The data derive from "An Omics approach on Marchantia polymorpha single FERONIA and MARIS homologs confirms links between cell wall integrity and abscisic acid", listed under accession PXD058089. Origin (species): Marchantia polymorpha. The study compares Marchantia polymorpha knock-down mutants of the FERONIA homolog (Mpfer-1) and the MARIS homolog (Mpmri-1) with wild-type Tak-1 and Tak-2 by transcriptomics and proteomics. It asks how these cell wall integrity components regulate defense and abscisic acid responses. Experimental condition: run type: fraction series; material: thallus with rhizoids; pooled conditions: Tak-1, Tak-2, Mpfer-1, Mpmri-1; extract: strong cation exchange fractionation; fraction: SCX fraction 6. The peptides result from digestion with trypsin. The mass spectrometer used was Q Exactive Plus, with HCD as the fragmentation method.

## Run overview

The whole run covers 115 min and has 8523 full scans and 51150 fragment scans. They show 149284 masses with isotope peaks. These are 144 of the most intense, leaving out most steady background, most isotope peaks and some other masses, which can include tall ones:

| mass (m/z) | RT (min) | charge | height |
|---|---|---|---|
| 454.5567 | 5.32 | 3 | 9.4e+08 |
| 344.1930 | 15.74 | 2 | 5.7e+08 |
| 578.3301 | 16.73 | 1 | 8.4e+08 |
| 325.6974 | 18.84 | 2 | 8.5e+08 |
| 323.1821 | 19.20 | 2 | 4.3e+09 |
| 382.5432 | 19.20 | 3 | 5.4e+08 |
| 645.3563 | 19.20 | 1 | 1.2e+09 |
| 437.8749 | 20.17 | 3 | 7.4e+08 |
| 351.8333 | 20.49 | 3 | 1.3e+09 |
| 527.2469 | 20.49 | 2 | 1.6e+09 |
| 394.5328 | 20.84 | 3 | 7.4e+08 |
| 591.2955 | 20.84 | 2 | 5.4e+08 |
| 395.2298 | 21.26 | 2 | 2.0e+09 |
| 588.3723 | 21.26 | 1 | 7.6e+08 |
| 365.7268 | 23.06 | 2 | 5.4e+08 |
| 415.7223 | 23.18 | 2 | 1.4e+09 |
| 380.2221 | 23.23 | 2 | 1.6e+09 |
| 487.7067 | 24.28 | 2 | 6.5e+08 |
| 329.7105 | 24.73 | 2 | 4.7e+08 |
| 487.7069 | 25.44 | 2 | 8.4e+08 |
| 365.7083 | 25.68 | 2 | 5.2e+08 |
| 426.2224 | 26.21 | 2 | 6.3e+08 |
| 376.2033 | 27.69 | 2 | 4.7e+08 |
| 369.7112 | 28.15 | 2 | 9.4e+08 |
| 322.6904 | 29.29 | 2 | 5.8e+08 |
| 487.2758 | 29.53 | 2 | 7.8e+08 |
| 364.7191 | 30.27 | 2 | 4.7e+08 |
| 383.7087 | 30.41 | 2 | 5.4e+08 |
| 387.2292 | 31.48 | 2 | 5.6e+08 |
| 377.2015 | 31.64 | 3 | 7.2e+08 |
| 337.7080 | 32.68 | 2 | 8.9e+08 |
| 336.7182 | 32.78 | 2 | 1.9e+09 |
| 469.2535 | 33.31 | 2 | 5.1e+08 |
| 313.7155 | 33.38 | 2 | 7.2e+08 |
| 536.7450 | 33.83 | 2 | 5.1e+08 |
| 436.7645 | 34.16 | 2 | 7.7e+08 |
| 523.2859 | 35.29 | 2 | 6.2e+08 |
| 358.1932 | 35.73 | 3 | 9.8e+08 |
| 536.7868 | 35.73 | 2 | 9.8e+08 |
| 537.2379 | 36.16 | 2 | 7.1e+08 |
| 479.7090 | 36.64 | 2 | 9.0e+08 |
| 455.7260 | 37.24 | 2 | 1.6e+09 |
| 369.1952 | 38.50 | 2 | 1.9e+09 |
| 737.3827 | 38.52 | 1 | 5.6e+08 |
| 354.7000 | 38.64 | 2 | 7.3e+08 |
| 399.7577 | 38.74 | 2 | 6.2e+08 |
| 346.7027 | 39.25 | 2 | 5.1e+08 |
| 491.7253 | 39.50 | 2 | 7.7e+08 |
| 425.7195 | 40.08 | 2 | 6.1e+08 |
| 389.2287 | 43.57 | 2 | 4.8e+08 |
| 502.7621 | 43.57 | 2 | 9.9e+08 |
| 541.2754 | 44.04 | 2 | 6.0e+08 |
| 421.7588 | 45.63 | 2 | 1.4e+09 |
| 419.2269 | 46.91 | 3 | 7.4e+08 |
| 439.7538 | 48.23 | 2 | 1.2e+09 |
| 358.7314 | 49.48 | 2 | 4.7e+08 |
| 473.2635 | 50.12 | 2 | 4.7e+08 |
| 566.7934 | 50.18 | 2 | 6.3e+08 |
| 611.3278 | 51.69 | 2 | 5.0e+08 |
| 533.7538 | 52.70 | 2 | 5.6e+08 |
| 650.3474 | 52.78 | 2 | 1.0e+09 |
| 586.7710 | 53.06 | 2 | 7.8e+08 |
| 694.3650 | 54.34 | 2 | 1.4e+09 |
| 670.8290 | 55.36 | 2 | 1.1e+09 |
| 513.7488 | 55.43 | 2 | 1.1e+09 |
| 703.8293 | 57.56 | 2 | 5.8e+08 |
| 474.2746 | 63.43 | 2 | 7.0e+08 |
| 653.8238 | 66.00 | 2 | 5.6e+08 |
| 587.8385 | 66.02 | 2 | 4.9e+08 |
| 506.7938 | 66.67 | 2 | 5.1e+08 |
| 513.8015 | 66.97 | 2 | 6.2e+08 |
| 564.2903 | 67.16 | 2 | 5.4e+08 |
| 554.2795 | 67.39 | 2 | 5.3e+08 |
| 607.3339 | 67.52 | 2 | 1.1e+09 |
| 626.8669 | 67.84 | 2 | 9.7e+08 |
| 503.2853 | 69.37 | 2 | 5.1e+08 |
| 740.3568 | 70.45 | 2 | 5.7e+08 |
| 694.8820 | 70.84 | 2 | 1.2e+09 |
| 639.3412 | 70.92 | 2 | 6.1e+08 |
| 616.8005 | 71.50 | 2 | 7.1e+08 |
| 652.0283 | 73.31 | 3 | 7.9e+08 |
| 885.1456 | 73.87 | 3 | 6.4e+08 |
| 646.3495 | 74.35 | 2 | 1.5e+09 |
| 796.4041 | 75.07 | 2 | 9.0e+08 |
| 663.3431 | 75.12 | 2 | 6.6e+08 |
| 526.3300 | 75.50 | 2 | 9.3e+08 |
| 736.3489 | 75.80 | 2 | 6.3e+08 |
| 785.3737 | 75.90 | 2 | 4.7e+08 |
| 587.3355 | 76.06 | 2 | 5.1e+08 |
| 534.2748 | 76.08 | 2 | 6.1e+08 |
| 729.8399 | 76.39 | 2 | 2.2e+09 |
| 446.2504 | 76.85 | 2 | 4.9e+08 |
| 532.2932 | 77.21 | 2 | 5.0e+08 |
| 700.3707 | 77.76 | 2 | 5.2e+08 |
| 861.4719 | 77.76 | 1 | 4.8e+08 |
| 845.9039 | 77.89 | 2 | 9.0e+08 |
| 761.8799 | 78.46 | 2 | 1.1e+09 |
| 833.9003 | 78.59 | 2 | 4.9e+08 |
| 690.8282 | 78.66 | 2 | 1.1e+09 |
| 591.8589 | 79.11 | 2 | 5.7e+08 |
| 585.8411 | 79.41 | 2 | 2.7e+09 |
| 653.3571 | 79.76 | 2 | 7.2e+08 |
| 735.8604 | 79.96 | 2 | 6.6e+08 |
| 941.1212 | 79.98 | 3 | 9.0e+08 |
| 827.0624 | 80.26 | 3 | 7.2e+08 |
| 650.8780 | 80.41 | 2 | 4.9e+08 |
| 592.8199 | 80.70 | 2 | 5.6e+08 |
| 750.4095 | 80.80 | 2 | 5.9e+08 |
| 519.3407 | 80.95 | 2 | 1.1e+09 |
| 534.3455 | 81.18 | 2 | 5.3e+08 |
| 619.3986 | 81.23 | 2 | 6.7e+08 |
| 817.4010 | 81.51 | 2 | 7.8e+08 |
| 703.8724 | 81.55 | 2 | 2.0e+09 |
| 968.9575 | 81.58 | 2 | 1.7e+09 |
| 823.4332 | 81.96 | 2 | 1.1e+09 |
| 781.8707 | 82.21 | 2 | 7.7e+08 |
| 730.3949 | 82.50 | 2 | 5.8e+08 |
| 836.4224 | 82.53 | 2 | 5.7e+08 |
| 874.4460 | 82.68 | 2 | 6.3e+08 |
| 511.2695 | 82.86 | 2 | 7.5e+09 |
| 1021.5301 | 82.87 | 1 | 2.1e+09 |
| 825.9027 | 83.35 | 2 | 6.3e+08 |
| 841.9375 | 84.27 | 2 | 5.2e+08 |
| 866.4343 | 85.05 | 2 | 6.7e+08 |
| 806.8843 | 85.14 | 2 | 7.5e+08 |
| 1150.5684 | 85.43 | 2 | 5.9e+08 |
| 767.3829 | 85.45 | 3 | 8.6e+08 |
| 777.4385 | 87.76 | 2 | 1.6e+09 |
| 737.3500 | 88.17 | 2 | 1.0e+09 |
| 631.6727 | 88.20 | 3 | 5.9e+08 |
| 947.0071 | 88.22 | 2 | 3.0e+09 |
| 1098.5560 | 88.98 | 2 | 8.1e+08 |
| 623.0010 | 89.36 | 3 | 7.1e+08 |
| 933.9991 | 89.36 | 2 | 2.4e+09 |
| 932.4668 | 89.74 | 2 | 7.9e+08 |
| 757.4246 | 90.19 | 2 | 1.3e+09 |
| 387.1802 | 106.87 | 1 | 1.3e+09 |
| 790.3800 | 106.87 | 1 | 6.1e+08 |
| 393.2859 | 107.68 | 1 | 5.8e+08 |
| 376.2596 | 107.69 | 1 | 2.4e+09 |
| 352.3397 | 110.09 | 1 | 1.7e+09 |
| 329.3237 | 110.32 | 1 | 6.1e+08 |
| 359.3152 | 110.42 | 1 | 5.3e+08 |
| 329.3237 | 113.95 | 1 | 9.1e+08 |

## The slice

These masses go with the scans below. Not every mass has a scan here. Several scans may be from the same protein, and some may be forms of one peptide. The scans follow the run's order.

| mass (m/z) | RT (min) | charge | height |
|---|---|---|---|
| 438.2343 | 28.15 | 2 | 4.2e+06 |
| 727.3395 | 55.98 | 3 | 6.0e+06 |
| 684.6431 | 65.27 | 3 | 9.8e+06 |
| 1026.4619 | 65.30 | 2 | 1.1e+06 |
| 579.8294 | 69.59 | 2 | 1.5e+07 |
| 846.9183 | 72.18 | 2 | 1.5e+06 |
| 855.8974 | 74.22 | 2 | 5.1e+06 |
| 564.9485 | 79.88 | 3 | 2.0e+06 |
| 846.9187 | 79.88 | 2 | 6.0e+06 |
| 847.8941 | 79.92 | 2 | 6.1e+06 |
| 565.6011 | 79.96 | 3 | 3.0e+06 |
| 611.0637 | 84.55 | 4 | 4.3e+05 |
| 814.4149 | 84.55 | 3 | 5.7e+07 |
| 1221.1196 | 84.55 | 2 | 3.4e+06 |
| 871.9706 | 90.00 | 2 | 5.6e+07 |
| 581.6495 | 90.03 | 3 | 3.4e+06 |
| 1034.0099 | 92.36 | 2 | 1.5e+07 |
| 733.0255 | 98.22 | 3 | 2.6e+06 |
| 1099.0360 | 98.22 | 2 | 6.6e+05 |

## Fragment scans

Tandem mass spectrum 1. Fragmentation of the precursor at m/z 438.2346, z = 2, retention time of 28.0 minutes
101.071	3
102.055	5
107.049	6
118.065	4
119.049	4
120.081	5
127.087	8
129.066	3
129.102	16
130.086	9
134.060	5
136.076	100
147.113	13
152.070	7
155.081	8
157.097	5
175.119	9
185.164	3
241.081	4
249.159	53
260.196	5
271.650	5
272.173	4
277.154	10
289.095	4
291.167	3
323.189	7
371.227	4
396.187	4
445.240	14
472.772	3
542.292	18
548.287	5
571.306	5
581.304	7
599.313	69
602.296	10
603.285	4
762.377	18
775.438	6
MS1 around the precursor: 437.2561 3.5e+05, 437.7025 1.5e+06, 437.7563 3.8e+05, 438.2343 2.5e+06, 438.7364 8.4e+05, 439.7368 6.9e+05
Peak identities:
| m/z | ion |
|---|---|
| 147.113 | y1 |
| 291.167 | y3 |
| 445.240 | y5 |
| 542.292 | y6 |
| 271.650 | y6²⁺ |
| 599.313 | y7 |
| 762.377 | y8 |
| 277.154 | b2 |
| 129.102 | y1-H2O |
| 130.086 | y1-NH3 |
| 581.304 | y7-H2O |
| 249.159 | a2 |
| 127.087 | int GP-CO |
| 155.081 | int GP |
| 396.187 | int PPGSG |
| 136.076 | immonium Y |
Putative peptide: LYGPPGSGK, secure
From: Uncharacterized protein (AXG93_1200s1510, A0A176WJS4)

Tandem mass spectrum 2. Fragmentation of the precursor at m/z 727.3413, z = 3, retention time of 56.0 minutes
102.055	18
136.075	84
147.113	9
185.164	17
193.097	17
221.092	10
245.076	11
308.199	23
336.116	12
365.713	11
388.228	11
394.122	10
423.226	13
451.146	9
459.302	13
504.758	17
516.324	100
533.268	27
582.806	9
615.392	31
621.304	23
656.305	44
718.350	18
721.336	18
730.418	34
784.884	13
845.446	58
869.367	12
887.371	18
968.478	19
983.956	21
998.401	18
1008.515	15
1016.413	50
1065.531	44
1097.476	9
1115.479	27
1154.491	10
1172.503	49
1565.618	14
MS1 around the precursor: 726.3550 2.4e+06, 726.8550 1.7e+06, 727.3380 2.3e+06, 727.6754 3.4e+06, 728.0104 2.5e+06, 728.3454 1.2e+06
Peak identities:
| m/z | ion |
|---|---|
| 147.113 | y1 |
| 459.302 | y4 |
| 516.324 | y5 |
| 615.392 | y6 |
| 308.199 | y6²⁺ |
| 730.418 | y7 |
| 365.713 | y7²⁺ |
| 845.446 | y8 |
| 423.226 | y8²⁺ |
| 1008.515 | y9 |
| 504.758 | y9²⁺ |
| 1065.531 | y10 |
| 533.268 | y10²⁺ |
| 582.806 | y11²⁺ |
| 968.478 | y17²⁺ |
| 245.076 | b2 |
| 887.371 | b7 |
| 1016.413 | b8 |
| 1115.479 | b9 |
| 1172.503 | b10 |
| 1565.618 | b13 |
| 869.367 | b7-H2O |
| 998.401 | b8-H2O |
| 1097.476 | b9-H2O |
| 1154.491 | b10-H2O |
| 102.055 | a1 |
| 721.336 | prec-H2O³⁺ |
| 193.097 | int GY-CO |
| 221.092 | int GY |
| 336.116 | int GYD |
| 394.122 | int YDD |
| 451.146 | int GYDD |
| 136.075 | immonium Y |
Putative peptide: EDEERLDEVGYDDVGGVRK, secure
From: a variant or close relative of Uncharacterized protein (AXG93_1200s1510, A0A176WJS4)

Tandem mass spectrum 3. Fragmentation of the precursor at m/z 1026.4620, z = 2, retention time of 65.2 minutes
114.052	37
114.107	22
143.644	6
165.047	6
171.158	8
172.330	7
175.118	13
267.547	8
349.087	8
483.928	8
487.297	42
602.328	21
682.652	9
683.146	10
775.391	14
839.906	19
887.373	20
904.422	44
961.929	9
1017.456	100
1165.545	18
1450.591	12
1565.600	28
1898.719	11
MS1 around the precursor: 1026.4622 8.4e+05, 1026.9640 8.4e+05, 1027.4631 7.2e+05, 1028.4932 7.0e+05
Relative to scan 2, the neutral mass is about 128.09 Da lighter. The peaks in common include scan 2's b7 and b13. Moved by the same mass, divided by the ion's charge: scan 2's y6 to 487.297 (y5 here), y7 to 602.328 (y6 here), y17²⁺ to 904.422 (y16²⁺ here).
Peak identities:
| m/z | ion |
|---|---|
| 175.118 | y1 |
| 487.297 | y5 |
| 602.328 | y6 |
| 1165.545 | y11 |
| 775.391 | y14²⁺ |
| 839.906 | y15²⁺ |
| 904.422 | y16²⁺ |
| 961.929 | y17²⁺ |
| 887.373 | b7 |
| 1450.591 | b12 |
| 1565.600 | b13 |
| 1017.456 | prec-H2O²⁺ |
Putative peptide: EDEERLDEVGYDDVGGVR, probable
From: Uncharacterized protein (AXG93_1200s1510, A0A176WJS4)

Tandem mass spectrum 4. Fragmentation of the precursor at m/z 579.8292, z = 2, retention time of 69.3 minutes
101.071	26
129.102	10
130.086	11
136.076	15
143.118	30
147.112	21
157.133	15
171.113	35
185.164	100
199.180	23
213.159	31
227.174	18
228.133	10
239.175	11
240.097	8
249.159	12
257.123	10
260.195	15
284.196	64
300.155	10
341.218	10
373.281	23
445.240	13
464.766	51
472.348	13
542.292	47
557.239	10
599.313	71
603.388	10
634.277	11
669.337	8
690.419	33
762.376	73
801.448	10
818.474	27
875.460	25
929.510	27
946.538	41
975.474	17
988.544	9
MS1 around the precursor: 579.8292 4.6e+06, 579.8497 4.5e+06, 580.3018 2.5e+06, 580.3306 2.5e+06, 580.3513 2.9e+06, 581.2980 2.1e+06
Against scan 1, this peptide measures about 283.19 Da heavier. Recurring here: scan 1's y1, y5, y6, y7 and y8.
Peak identities:
| m/z | ion |
|---|---|
| 147.112 | y1 |
| 445.240 | y5 |
| 542.292 | y6 |
| 599.313 | y7 |
| 762.376 | y8 |
| 875.460 | y9 |
| 988.544 | y10 |
| 171.113 | b2 |
| 284.196 | b3 |
| 129.102 | y1-H2O |
| 130.086 | y1-NH3 |
| 143.118 | a2 |
| 199.180 | int IL-CO |
| 227.174 | int IL |
| 136.076 | immonium Y |
Putative peptide: GILLYGPPGSGK, secure
From: Uncharacterized protein (AXG93_1200s1510, A0A176WJS4)

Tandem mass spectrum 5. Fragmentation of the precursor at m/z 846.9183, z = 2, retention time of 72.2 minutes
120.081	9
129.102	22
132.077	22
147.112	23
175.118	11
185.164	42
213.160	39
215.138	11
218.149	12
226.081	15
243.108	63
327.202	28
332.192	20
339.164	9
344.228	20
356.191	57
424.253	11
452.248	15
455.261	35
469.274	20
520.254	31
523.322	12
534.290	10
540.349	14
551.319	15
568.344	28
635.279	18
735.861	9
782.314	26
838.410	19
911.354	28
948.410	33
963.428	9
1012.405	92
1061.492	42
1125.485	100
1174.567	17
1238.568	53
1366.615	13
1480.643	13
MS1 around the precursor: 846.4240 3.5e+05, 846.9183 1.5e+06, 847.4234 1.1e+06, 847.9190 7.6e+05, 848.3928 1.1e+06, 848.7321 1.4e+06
Peak identities:
| m/z | ion |
|---|---|
| 147.112 | y1 |
| 218.149 | y2 |
| 332.192 | y3 |
| 520.254 | y5 |
| 635.279 | y6 |
| 782.314 | y7 |
| 911.354 | y8 |
| 1012.405 | y9 |
| 1125.485 | y10 |
| 1238.568 | y11 |
| 1366.615 | y12 |
| 213.160 | b2 |
| 327.202 | b3 |
| 455.261 | b4 |
| 568.344 | b5 |
| 129.102 | y1-H2O |
| 948.410 | y9-CH4SO |
| 1061.492 | y10-CH4SO |
| 1174.567 | y11-CH4SO |
| 551.319 | b5-NH3 |
| 185.164 | a2 |
| 540.349 | a5 |
| 838.410 | prec-NH3²⁺ |
| 215.138 | int LT |
| 243.108 | int NQ |
| 356.191 | int LNQ |
| 469.274 | int LNQL |
Putative peptide: VLNQLLTEM(ox)DGMNAK, secure
From: Uncharacterized protein (AXG93_1200s1510, A0A176WJS4)

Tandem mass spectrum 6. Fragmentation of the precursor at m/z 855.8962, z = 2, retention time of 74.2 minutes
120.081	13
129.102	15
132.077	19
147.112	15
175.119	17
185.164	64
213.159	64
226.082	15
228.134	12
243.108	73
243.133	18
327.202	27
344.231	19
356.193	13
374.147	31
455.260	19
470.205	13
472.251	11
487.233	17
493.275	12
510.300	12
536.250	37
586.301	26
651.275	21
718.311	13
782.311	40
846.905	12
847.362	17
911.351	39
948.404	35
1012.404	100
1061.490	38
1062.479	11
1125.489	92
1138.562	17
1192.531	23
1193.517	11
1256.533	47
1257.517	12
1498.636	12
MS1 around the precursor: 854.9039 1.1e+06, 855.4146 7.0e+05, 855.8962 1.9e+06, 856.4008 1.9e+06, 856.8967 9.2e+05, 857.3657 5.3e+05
Peak identities:
| m/z | ion |
|---|---|
| 147.112 | y1 |
| 536.250 | y5 |
| 651.275 | y6 |
| 782.311 | y7 |
| 911.351 | y8 |
| 1012.404 | y9 |
| 1125.489 | y10 |
| 1256.533 | y11 |
| 1498.636 | y13 |
| 213.159 | b2 |
| 327.202 | b3 |
| 455.260 | b4 |
| 586.301 | b5 |
| 129.102 | y1-H2O |
| 472.251 | y5-CH4SO |
| 847.362 | y8-CH4SO |
| 948.404 | y9-CH4SO |
| 1061.490 | y10-CH4SO |
| 1192.531 | y11-CH4SO |
| 185.164 | a2 |
| 228.134 | int LN |
| 243.108 | int NQ |
| 356.193 | int LNQ |
| 374.147 | int NQM |
| 487.233 | int LNQM |
Putative peptide: VLNQMLTEMDGM(ox)NAK, uncertain; else VLNQMITEMDGM(ox)NAK, uncertain
I/L variants: identical fragment masses.
From: a variant or close relative of Uncharacterized protein (AXG93_1200s1510, A0A176WJS4)

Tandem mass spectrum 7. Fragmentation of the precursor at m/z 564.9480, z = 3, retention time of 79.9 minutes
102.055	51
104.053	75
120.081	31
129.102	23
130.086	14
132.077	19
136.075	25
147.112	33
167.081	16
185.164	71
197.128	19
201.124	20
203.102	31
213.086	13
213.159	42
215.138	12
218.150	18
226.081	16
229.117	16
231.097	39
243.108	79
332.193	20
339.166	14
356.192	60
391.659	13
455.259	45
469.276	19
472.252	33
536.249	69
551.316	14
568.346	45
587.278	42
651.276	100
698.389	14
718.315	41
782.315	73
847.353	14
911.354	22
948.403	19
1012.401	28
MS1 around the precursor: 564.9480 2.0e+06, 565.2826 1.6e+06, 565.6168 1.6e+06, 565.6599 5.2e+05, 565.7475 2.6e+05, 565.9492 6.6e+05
Same neutral mass as scan 5, at another charge, but 8 min later. A modification may sit on another residue here, which would move the fragments between the two sites. The peaks in common include that scan's b4, b5, y1, y2, y3, y7, y8 and y9.
Peak identities:
| m/z | ion |
|---|---|
| 147.112 | y1 |
| 218.150 | y2 |
| 332.193 | y3 |
| 536.249 | y5 |
| 651.276 | y6 |
| 782.315 | y7 |
| 391.659 | y7²⁺ |
| 911.354 | y8 |
| 1012.401 | y9 |
| 213.159 | b2 |
| 455.259 | b4 |
| 568.346 | b5 |
| 129.102 | y1-H2O |
| 130.086 | y1-NH3 |
| 201.124 | y2-NH3 |
| 472.252 | y5-CH4SO |
| 587.278 | y6-CH4SO |
| 718.315 | y7-CH4SO |
| 948.403 | y9-CH4SO |
| 551.316 | b5-NH3 |
| 185.164 | a2 |
| 197.128 | int LT-H2O |
| 203.102 | int TE-CO |
| 213.086 | int TE-H2O |
| 215.138 | int LT |
| 231.097 | int TE |
| 243.108 | int NQ |
| 356.192 | int LNQ |
| 469.276 | int LNQL |
| 102.055 | immonium E |
| 104.053 | immonium M |
Putative peptide: VLNQLLTEMDGM(ox)NAK, secure
From: Uncharacterized protein (AXG93_1200s1510, A0A176WJS4)

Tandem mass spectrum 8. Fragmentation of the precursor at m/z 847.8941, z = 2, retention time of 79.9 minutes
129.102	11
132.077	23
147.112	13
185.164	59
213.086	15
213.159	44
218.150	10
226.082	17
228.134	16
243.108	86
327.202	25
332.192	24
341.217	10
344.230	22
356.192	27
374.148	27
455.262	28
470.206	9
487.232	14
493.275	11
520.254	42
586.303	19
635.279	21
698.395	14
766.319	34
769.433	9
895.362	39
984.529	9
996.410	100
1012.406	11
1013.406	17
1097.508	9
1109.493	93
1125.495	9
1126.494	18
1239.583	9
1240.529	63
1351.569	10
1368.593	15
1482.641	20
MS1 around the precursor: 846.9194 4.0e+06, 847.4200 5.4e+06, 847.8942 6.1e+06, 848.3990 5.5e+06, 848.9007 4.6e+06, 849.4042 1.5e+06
Peak identities:
| m/z | ion |
|---|---|
| 147.112 | y1 |
| 218.150 | y2 |
| 332.192 | y3 |
| 520.254 | y5 |
| 635.279 | y6 |
| 766.319 | y7 |
| 895.362 | y8 |
| 996.410 | y9 |
| 1109.493 | y10 |
| 1240.529 | y11 |
| 1368.593 | y12 |
| 1482.641 | y13 |
| 213.159 | b2 |
| 327.202 | b3 |
| 455.262 | b4 |
| 586.303 | b5 |
| 129.102 | y1-H2O |
| 1351.569 | y12-NH3 |
| 185.164 | a2 |
| 228.134 | int LN |
| 243.108 | int NQ |
| 356.192 | int LNQ |
| 374.148 | int NQM |
| 487.232 | int LNQM |
Putative peptide: VLNQMLTEMDGMNAK, uncertain; else VLNQMITEMDGMNAK, uncertain
I/L variants: identical fragment masses.
From: a variant or close relative of Uncharacterized protein (AXG93_1200s1510, A0A176WJS4)

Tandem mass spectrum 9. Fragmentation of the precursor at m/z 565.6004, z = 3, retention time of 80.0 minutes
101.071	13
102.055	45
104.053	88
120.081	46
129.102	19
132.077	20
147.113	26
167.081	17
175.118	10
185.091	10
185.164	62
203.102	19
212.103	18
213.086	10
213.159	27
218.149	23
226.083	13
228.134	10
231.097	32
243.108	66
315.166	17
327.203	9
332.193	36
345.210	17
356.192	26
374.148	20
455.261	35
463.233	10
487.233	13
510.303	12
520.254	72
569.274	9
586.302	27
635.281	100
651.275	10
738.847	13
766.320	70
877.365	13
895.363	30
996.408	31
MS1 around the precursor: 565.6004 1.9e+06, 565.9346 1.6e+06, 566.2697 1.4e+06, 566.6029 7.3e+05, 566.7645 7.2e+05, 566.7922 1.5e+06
Peak identities:
| m/z | ion |
|---|---|
| 147.113 | y1 |
| 218.149 | y2 |
| 332.193 | y3 |
| 463.233 | y4 |
| 520.254 | y5 |
| 635.281 | y6 |
| 766.320 | y7 |
| 895.363 | y8 |
| 996.408 | y9 |
| 213.159 | b2 |
| 327.203 | b3 |
| 455.261 | b4 |
| 586.302 | b5 |
| 129.102 | y1-H2O |
| 315.166 | y3-NH3 |
| 569.274 | b5-NH3 |
| 185.164 | a2 |
| 203.102 | int TE-CO |
| 213.086 | int TE-H2O |
| 228.134 | int LN |
| 231.097 | int TE |
| 243.108 | int NQ |
| 356.192 | int LNQ |
| 374.148 | int NQM |
| 487.233 | int LNQM |
| 101.071 | immonium Q |
| 102.055 | immonium E |
| 104.053 | immonium M |
Putative peptide: VLNQMLTEMDGMNAK, uncertain; else VLNQMITEMDGMNAK, uncertain
I/L variants: identical fragment masses.
From: a variant or close relative of Uncharacterized protein (AXG93_1200s1510, A0A176WJS4)

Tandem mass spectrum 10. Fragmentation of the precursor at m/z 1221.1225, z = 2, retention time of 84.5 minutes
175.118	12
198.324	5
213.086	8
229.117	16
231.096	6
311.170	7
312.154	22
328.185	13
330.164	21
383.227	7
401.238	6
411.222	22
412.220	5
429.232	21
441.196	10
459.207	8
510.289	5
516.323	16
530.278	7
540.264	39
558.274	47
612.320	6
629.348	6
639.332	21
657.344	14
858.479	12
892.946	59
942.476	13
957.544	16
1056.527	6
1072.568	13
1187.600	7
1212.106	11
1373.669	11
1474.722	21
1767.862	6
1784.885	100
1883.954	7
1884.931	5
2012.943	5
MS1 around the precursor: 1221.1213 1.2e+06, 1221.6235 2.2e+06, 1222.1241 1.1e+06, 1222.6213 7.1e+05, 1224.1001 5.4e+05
Peak identities:
| m/z | ion |
|---|---|
| 175.118 | y1 |
| 516.323 | y4 |
| 858.479 | y8 |
| 957.544 | y9 |
| 1072.568 | y10 |
| 1187.600 | y11 |
| 1373.669 | y12 |
| 1474.722 | y13 |
| 1784.885 | y16 |
| 892.946 | y16²⁺ |
| 1883.954 | y17 |
| 942.476 | y17²⁺ |
| 1056.527 | y19²⁺ |
| 231.096 | b2 |
| 330.164 | b3 |
| 429.232 | b4 |
| 558.274 | b5 |
| 657.344 | b6 |
| 1767.862 | y16-NH3 |
| 213.086 | b2-H2O |
| 312.154 | b3-H2O |
| 411.222 | b4-H2O |
| 540.264 | b5-H2O |
| 639.332 | b6-H2O |
| 401.238 | a4 |
| 530.278 | a5 |
| 629.348 | a6 |
| 1212.106 | prec-H2O²⁺ |
| 229.117 | int VE |
| 311.170 | int VPN |
| 328.185 | int VVE |
| 412.220 | int PNVT |
Putative peptide: ETVVEVPNVTWDDVGGLDNVKR, secure
From: a variant or close relative of Uncharacterized protein (AXG93_1200s1510, A0A176WJS4)

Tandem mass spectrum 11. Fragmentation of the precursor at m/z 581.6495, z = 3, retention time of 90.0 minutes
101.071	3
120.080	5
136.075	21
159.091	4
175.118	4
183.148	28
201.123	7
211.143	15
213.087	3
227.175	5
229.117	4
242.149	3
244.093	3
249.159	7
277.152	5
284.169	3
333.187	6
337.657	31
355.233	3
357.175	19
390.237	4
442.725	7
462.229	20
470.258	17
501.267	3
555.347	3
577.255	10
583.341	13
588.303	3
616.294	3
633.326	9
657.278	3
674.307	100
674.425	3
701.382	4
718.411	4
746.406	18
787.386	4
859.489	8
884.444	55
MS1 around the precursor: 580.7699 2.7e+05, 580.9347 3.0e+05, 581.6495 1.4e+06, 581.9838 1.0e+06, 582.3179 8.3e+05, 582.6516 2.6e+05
Peak identities:
| m/z | ion |
|---|---|
| 175.118 | y1 |
| 333.187 | y3 |
| 462.229 | y4 |
| 577.255 | y5 |
| 674.307 | y6 |
| 337.657 | y6²⁺ |
| 787.386 | y7 |
| 884.444 | y8 |
| 442.725 | y8²⁺ |
| 229.117 | b2 |
| 357.175 | b3 |
| 470.258 | b4 |
| 583.341 | b5 |
| 746.406 | b6 |
| 859.489 | b7 |
| 657.278 | y6-NH3 |
| 201.123 | a2 |
| 555.347 | a5 |
| 718.411 | a6 |
| 183.148 | int IP-CO |
| 211.143 | int IP |
| 213.087 | int PD |
| 227.175 | int LI |
| 242.149 | int QL |
| 244.093 | int DQ |
| 249.159 | int IY-CO |
| 277.152 | int IY |
| 355.233 | int QLI |
| 390.237 | int LIY |
| 101.071 | immonium Q |
| 136.075 | immonium Y |
Putative peptide: LDQLIYIPLPDEASR, secure
From: Uncharacterized protein (AXG93_1200s1510, A0A176WJS4)

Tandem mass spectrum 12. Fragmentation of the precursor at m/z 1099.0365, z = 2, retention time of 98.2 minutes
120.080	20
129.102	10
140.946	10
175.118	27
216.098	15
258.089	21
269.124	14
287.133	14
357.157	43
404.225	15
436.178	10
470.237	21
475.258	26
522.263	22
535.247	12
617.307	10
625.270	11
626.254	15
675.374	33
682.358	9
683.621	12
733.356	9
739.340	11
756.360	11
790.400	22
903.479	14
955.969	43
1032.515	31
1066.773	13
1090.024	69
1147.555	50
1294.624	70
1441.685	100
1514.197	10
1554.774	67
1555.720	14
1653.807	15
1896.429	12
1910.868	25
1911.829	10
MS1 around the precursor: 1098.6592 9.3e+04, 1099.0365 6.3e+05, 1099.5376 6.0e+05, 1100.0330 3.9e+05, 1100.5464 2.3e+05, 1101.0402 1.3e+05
Peak identities:
| m/z | ion |
|---|---|
| 175.118 | y1 |
| 404.225 | y3 |
| 475.258 | y4 |
| 675.374 | y6 |
| 790.400 | y7 |
| 903.479 | y8 |
| 1032.515 | y9 |
| 1147.555 | y10 |
| 1294.624 | y11 |
| 1441.685 | y12 |
| 1554.774 | y13 |
| 1653.807 | y14 |
| 955.969 | y16²⁺ |
| 216.098 | b2 |
| 287.133 | b3 |
| 756.360 | b7 |
| 269.124 | b3-H2O |
| 625.270 | b6-H2O |
| 626.254 | b6-NH3 |
| 739.340 | b7-NH3 |
| 1090.024 | prec-H2O²⁺ |
| 258.089 | int PC(cam) |
| 357.157 | int PC(cam)V |
| 470.237 | int PC(cam)VL |
| 617.307 | int PC(cam)VLF |
| 120.080 | immonium F |
Putative peptide: QSAPC(cam)VLFFDELDSIATQR, secure
From: Uncharacterized protein (AXG93_1200s1510, A0A176WJS4)

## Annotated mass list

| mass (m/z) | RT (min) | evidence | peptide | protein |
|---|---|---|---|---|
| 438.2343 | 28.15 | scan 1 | LYGPPGSGK | Uncharacterized protein (A0A176WJS4) |
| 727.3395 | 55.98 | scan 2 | EDEERLDEVGYDDVGGVRK | a variant or close relative of Uncharacterized protein (A0A176WJS4) |
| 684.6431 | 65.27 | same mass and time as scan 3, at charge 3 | EDEERLDEVGYDDVGGVR | Uncharacterized protein (A0A176WJS4) |
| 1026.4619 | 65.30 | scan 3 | EDEERLDEVGYDDVGGVR | Uncharacterized protein (A0A176WJS4) |
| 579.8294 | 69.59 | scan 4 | GILLYGPPGSGK | Uncharacterized protein (A0A176WJS4) |
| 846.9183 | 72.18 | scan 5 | VLNQLLTEM(ox)DGMNAK | Uncharacterized protein (A0A176WJS4) |
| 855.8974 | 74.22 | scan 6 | VLNQMLTEMDGM(ox)NAK (I or L uncertain) | a variant or close relative of Uncharacterized protein (A0A176WJS4) |
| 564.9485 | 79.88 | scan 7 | VLNQLLTEMDGM(ox)NAK | Uncharacterized protein (A0A176WJS4) |
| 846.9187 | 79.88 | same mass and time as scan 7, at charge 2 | VLNQLLTEMDGM(ox)NAK | Uncharacterized protein (A0A176WJS4) |
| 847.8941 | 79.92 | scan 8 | VLNQMLTEMDGMNAK (I or L uncertain) | a variant or close relative of Uncharacterized protein (A0A176WJS4) |
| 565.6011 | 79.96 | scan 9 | VLNQMLTEMDGMNAK (I or L uncertain) | a variant or close relative of Uncharacterized protein (A0A176WJS4) |
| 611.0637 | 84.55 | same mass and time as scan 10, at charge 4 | ETVVEVPNVTWDDVGGLDNVKR | a variant or close relative of Uncharacterized protein (A0A176WJS4) |
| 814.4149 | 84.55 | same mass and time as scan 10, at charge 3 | ETVVEVPNVTWDDVGGLDNVKR | a variant or close relative of Uncharacterized protein (A0A176WJS4) |
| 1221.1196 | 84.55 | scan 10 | ETVVEVPNVTWDDVGGLDNVKR | a variant or close relative of Uncharacterized protein (A0A176WJS4) |
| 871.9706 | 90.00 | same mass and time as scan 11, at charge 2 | LDQLIYIPLPDEASR | Uncharacterized protein (A0A176WJS4) |
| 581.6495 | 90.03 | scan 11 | LDQLIYIPLPDEASR | Uncharacterized protein (A0A176WJS4) |
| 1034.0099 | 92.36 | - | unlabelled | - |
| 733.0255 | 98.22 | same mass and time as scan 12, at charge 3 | QSAPC(cam)VLFFDELDSIATQR | Uncharacterized protein (A0A176WJS4) |
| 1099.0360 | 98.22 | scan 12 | QSAPC(cam)VLFFDELDSIATQR | Uncharacterized protein (A0A176WJS4) |

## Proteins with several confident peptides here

- Scans 1, 2, 3, 4, 5, 6, 7, 8, 9, 10, 11 and 12: 9 peptides of Uncharacterized protein (AXG93_1200s1510, A0A176WJS4) or of its close relatives.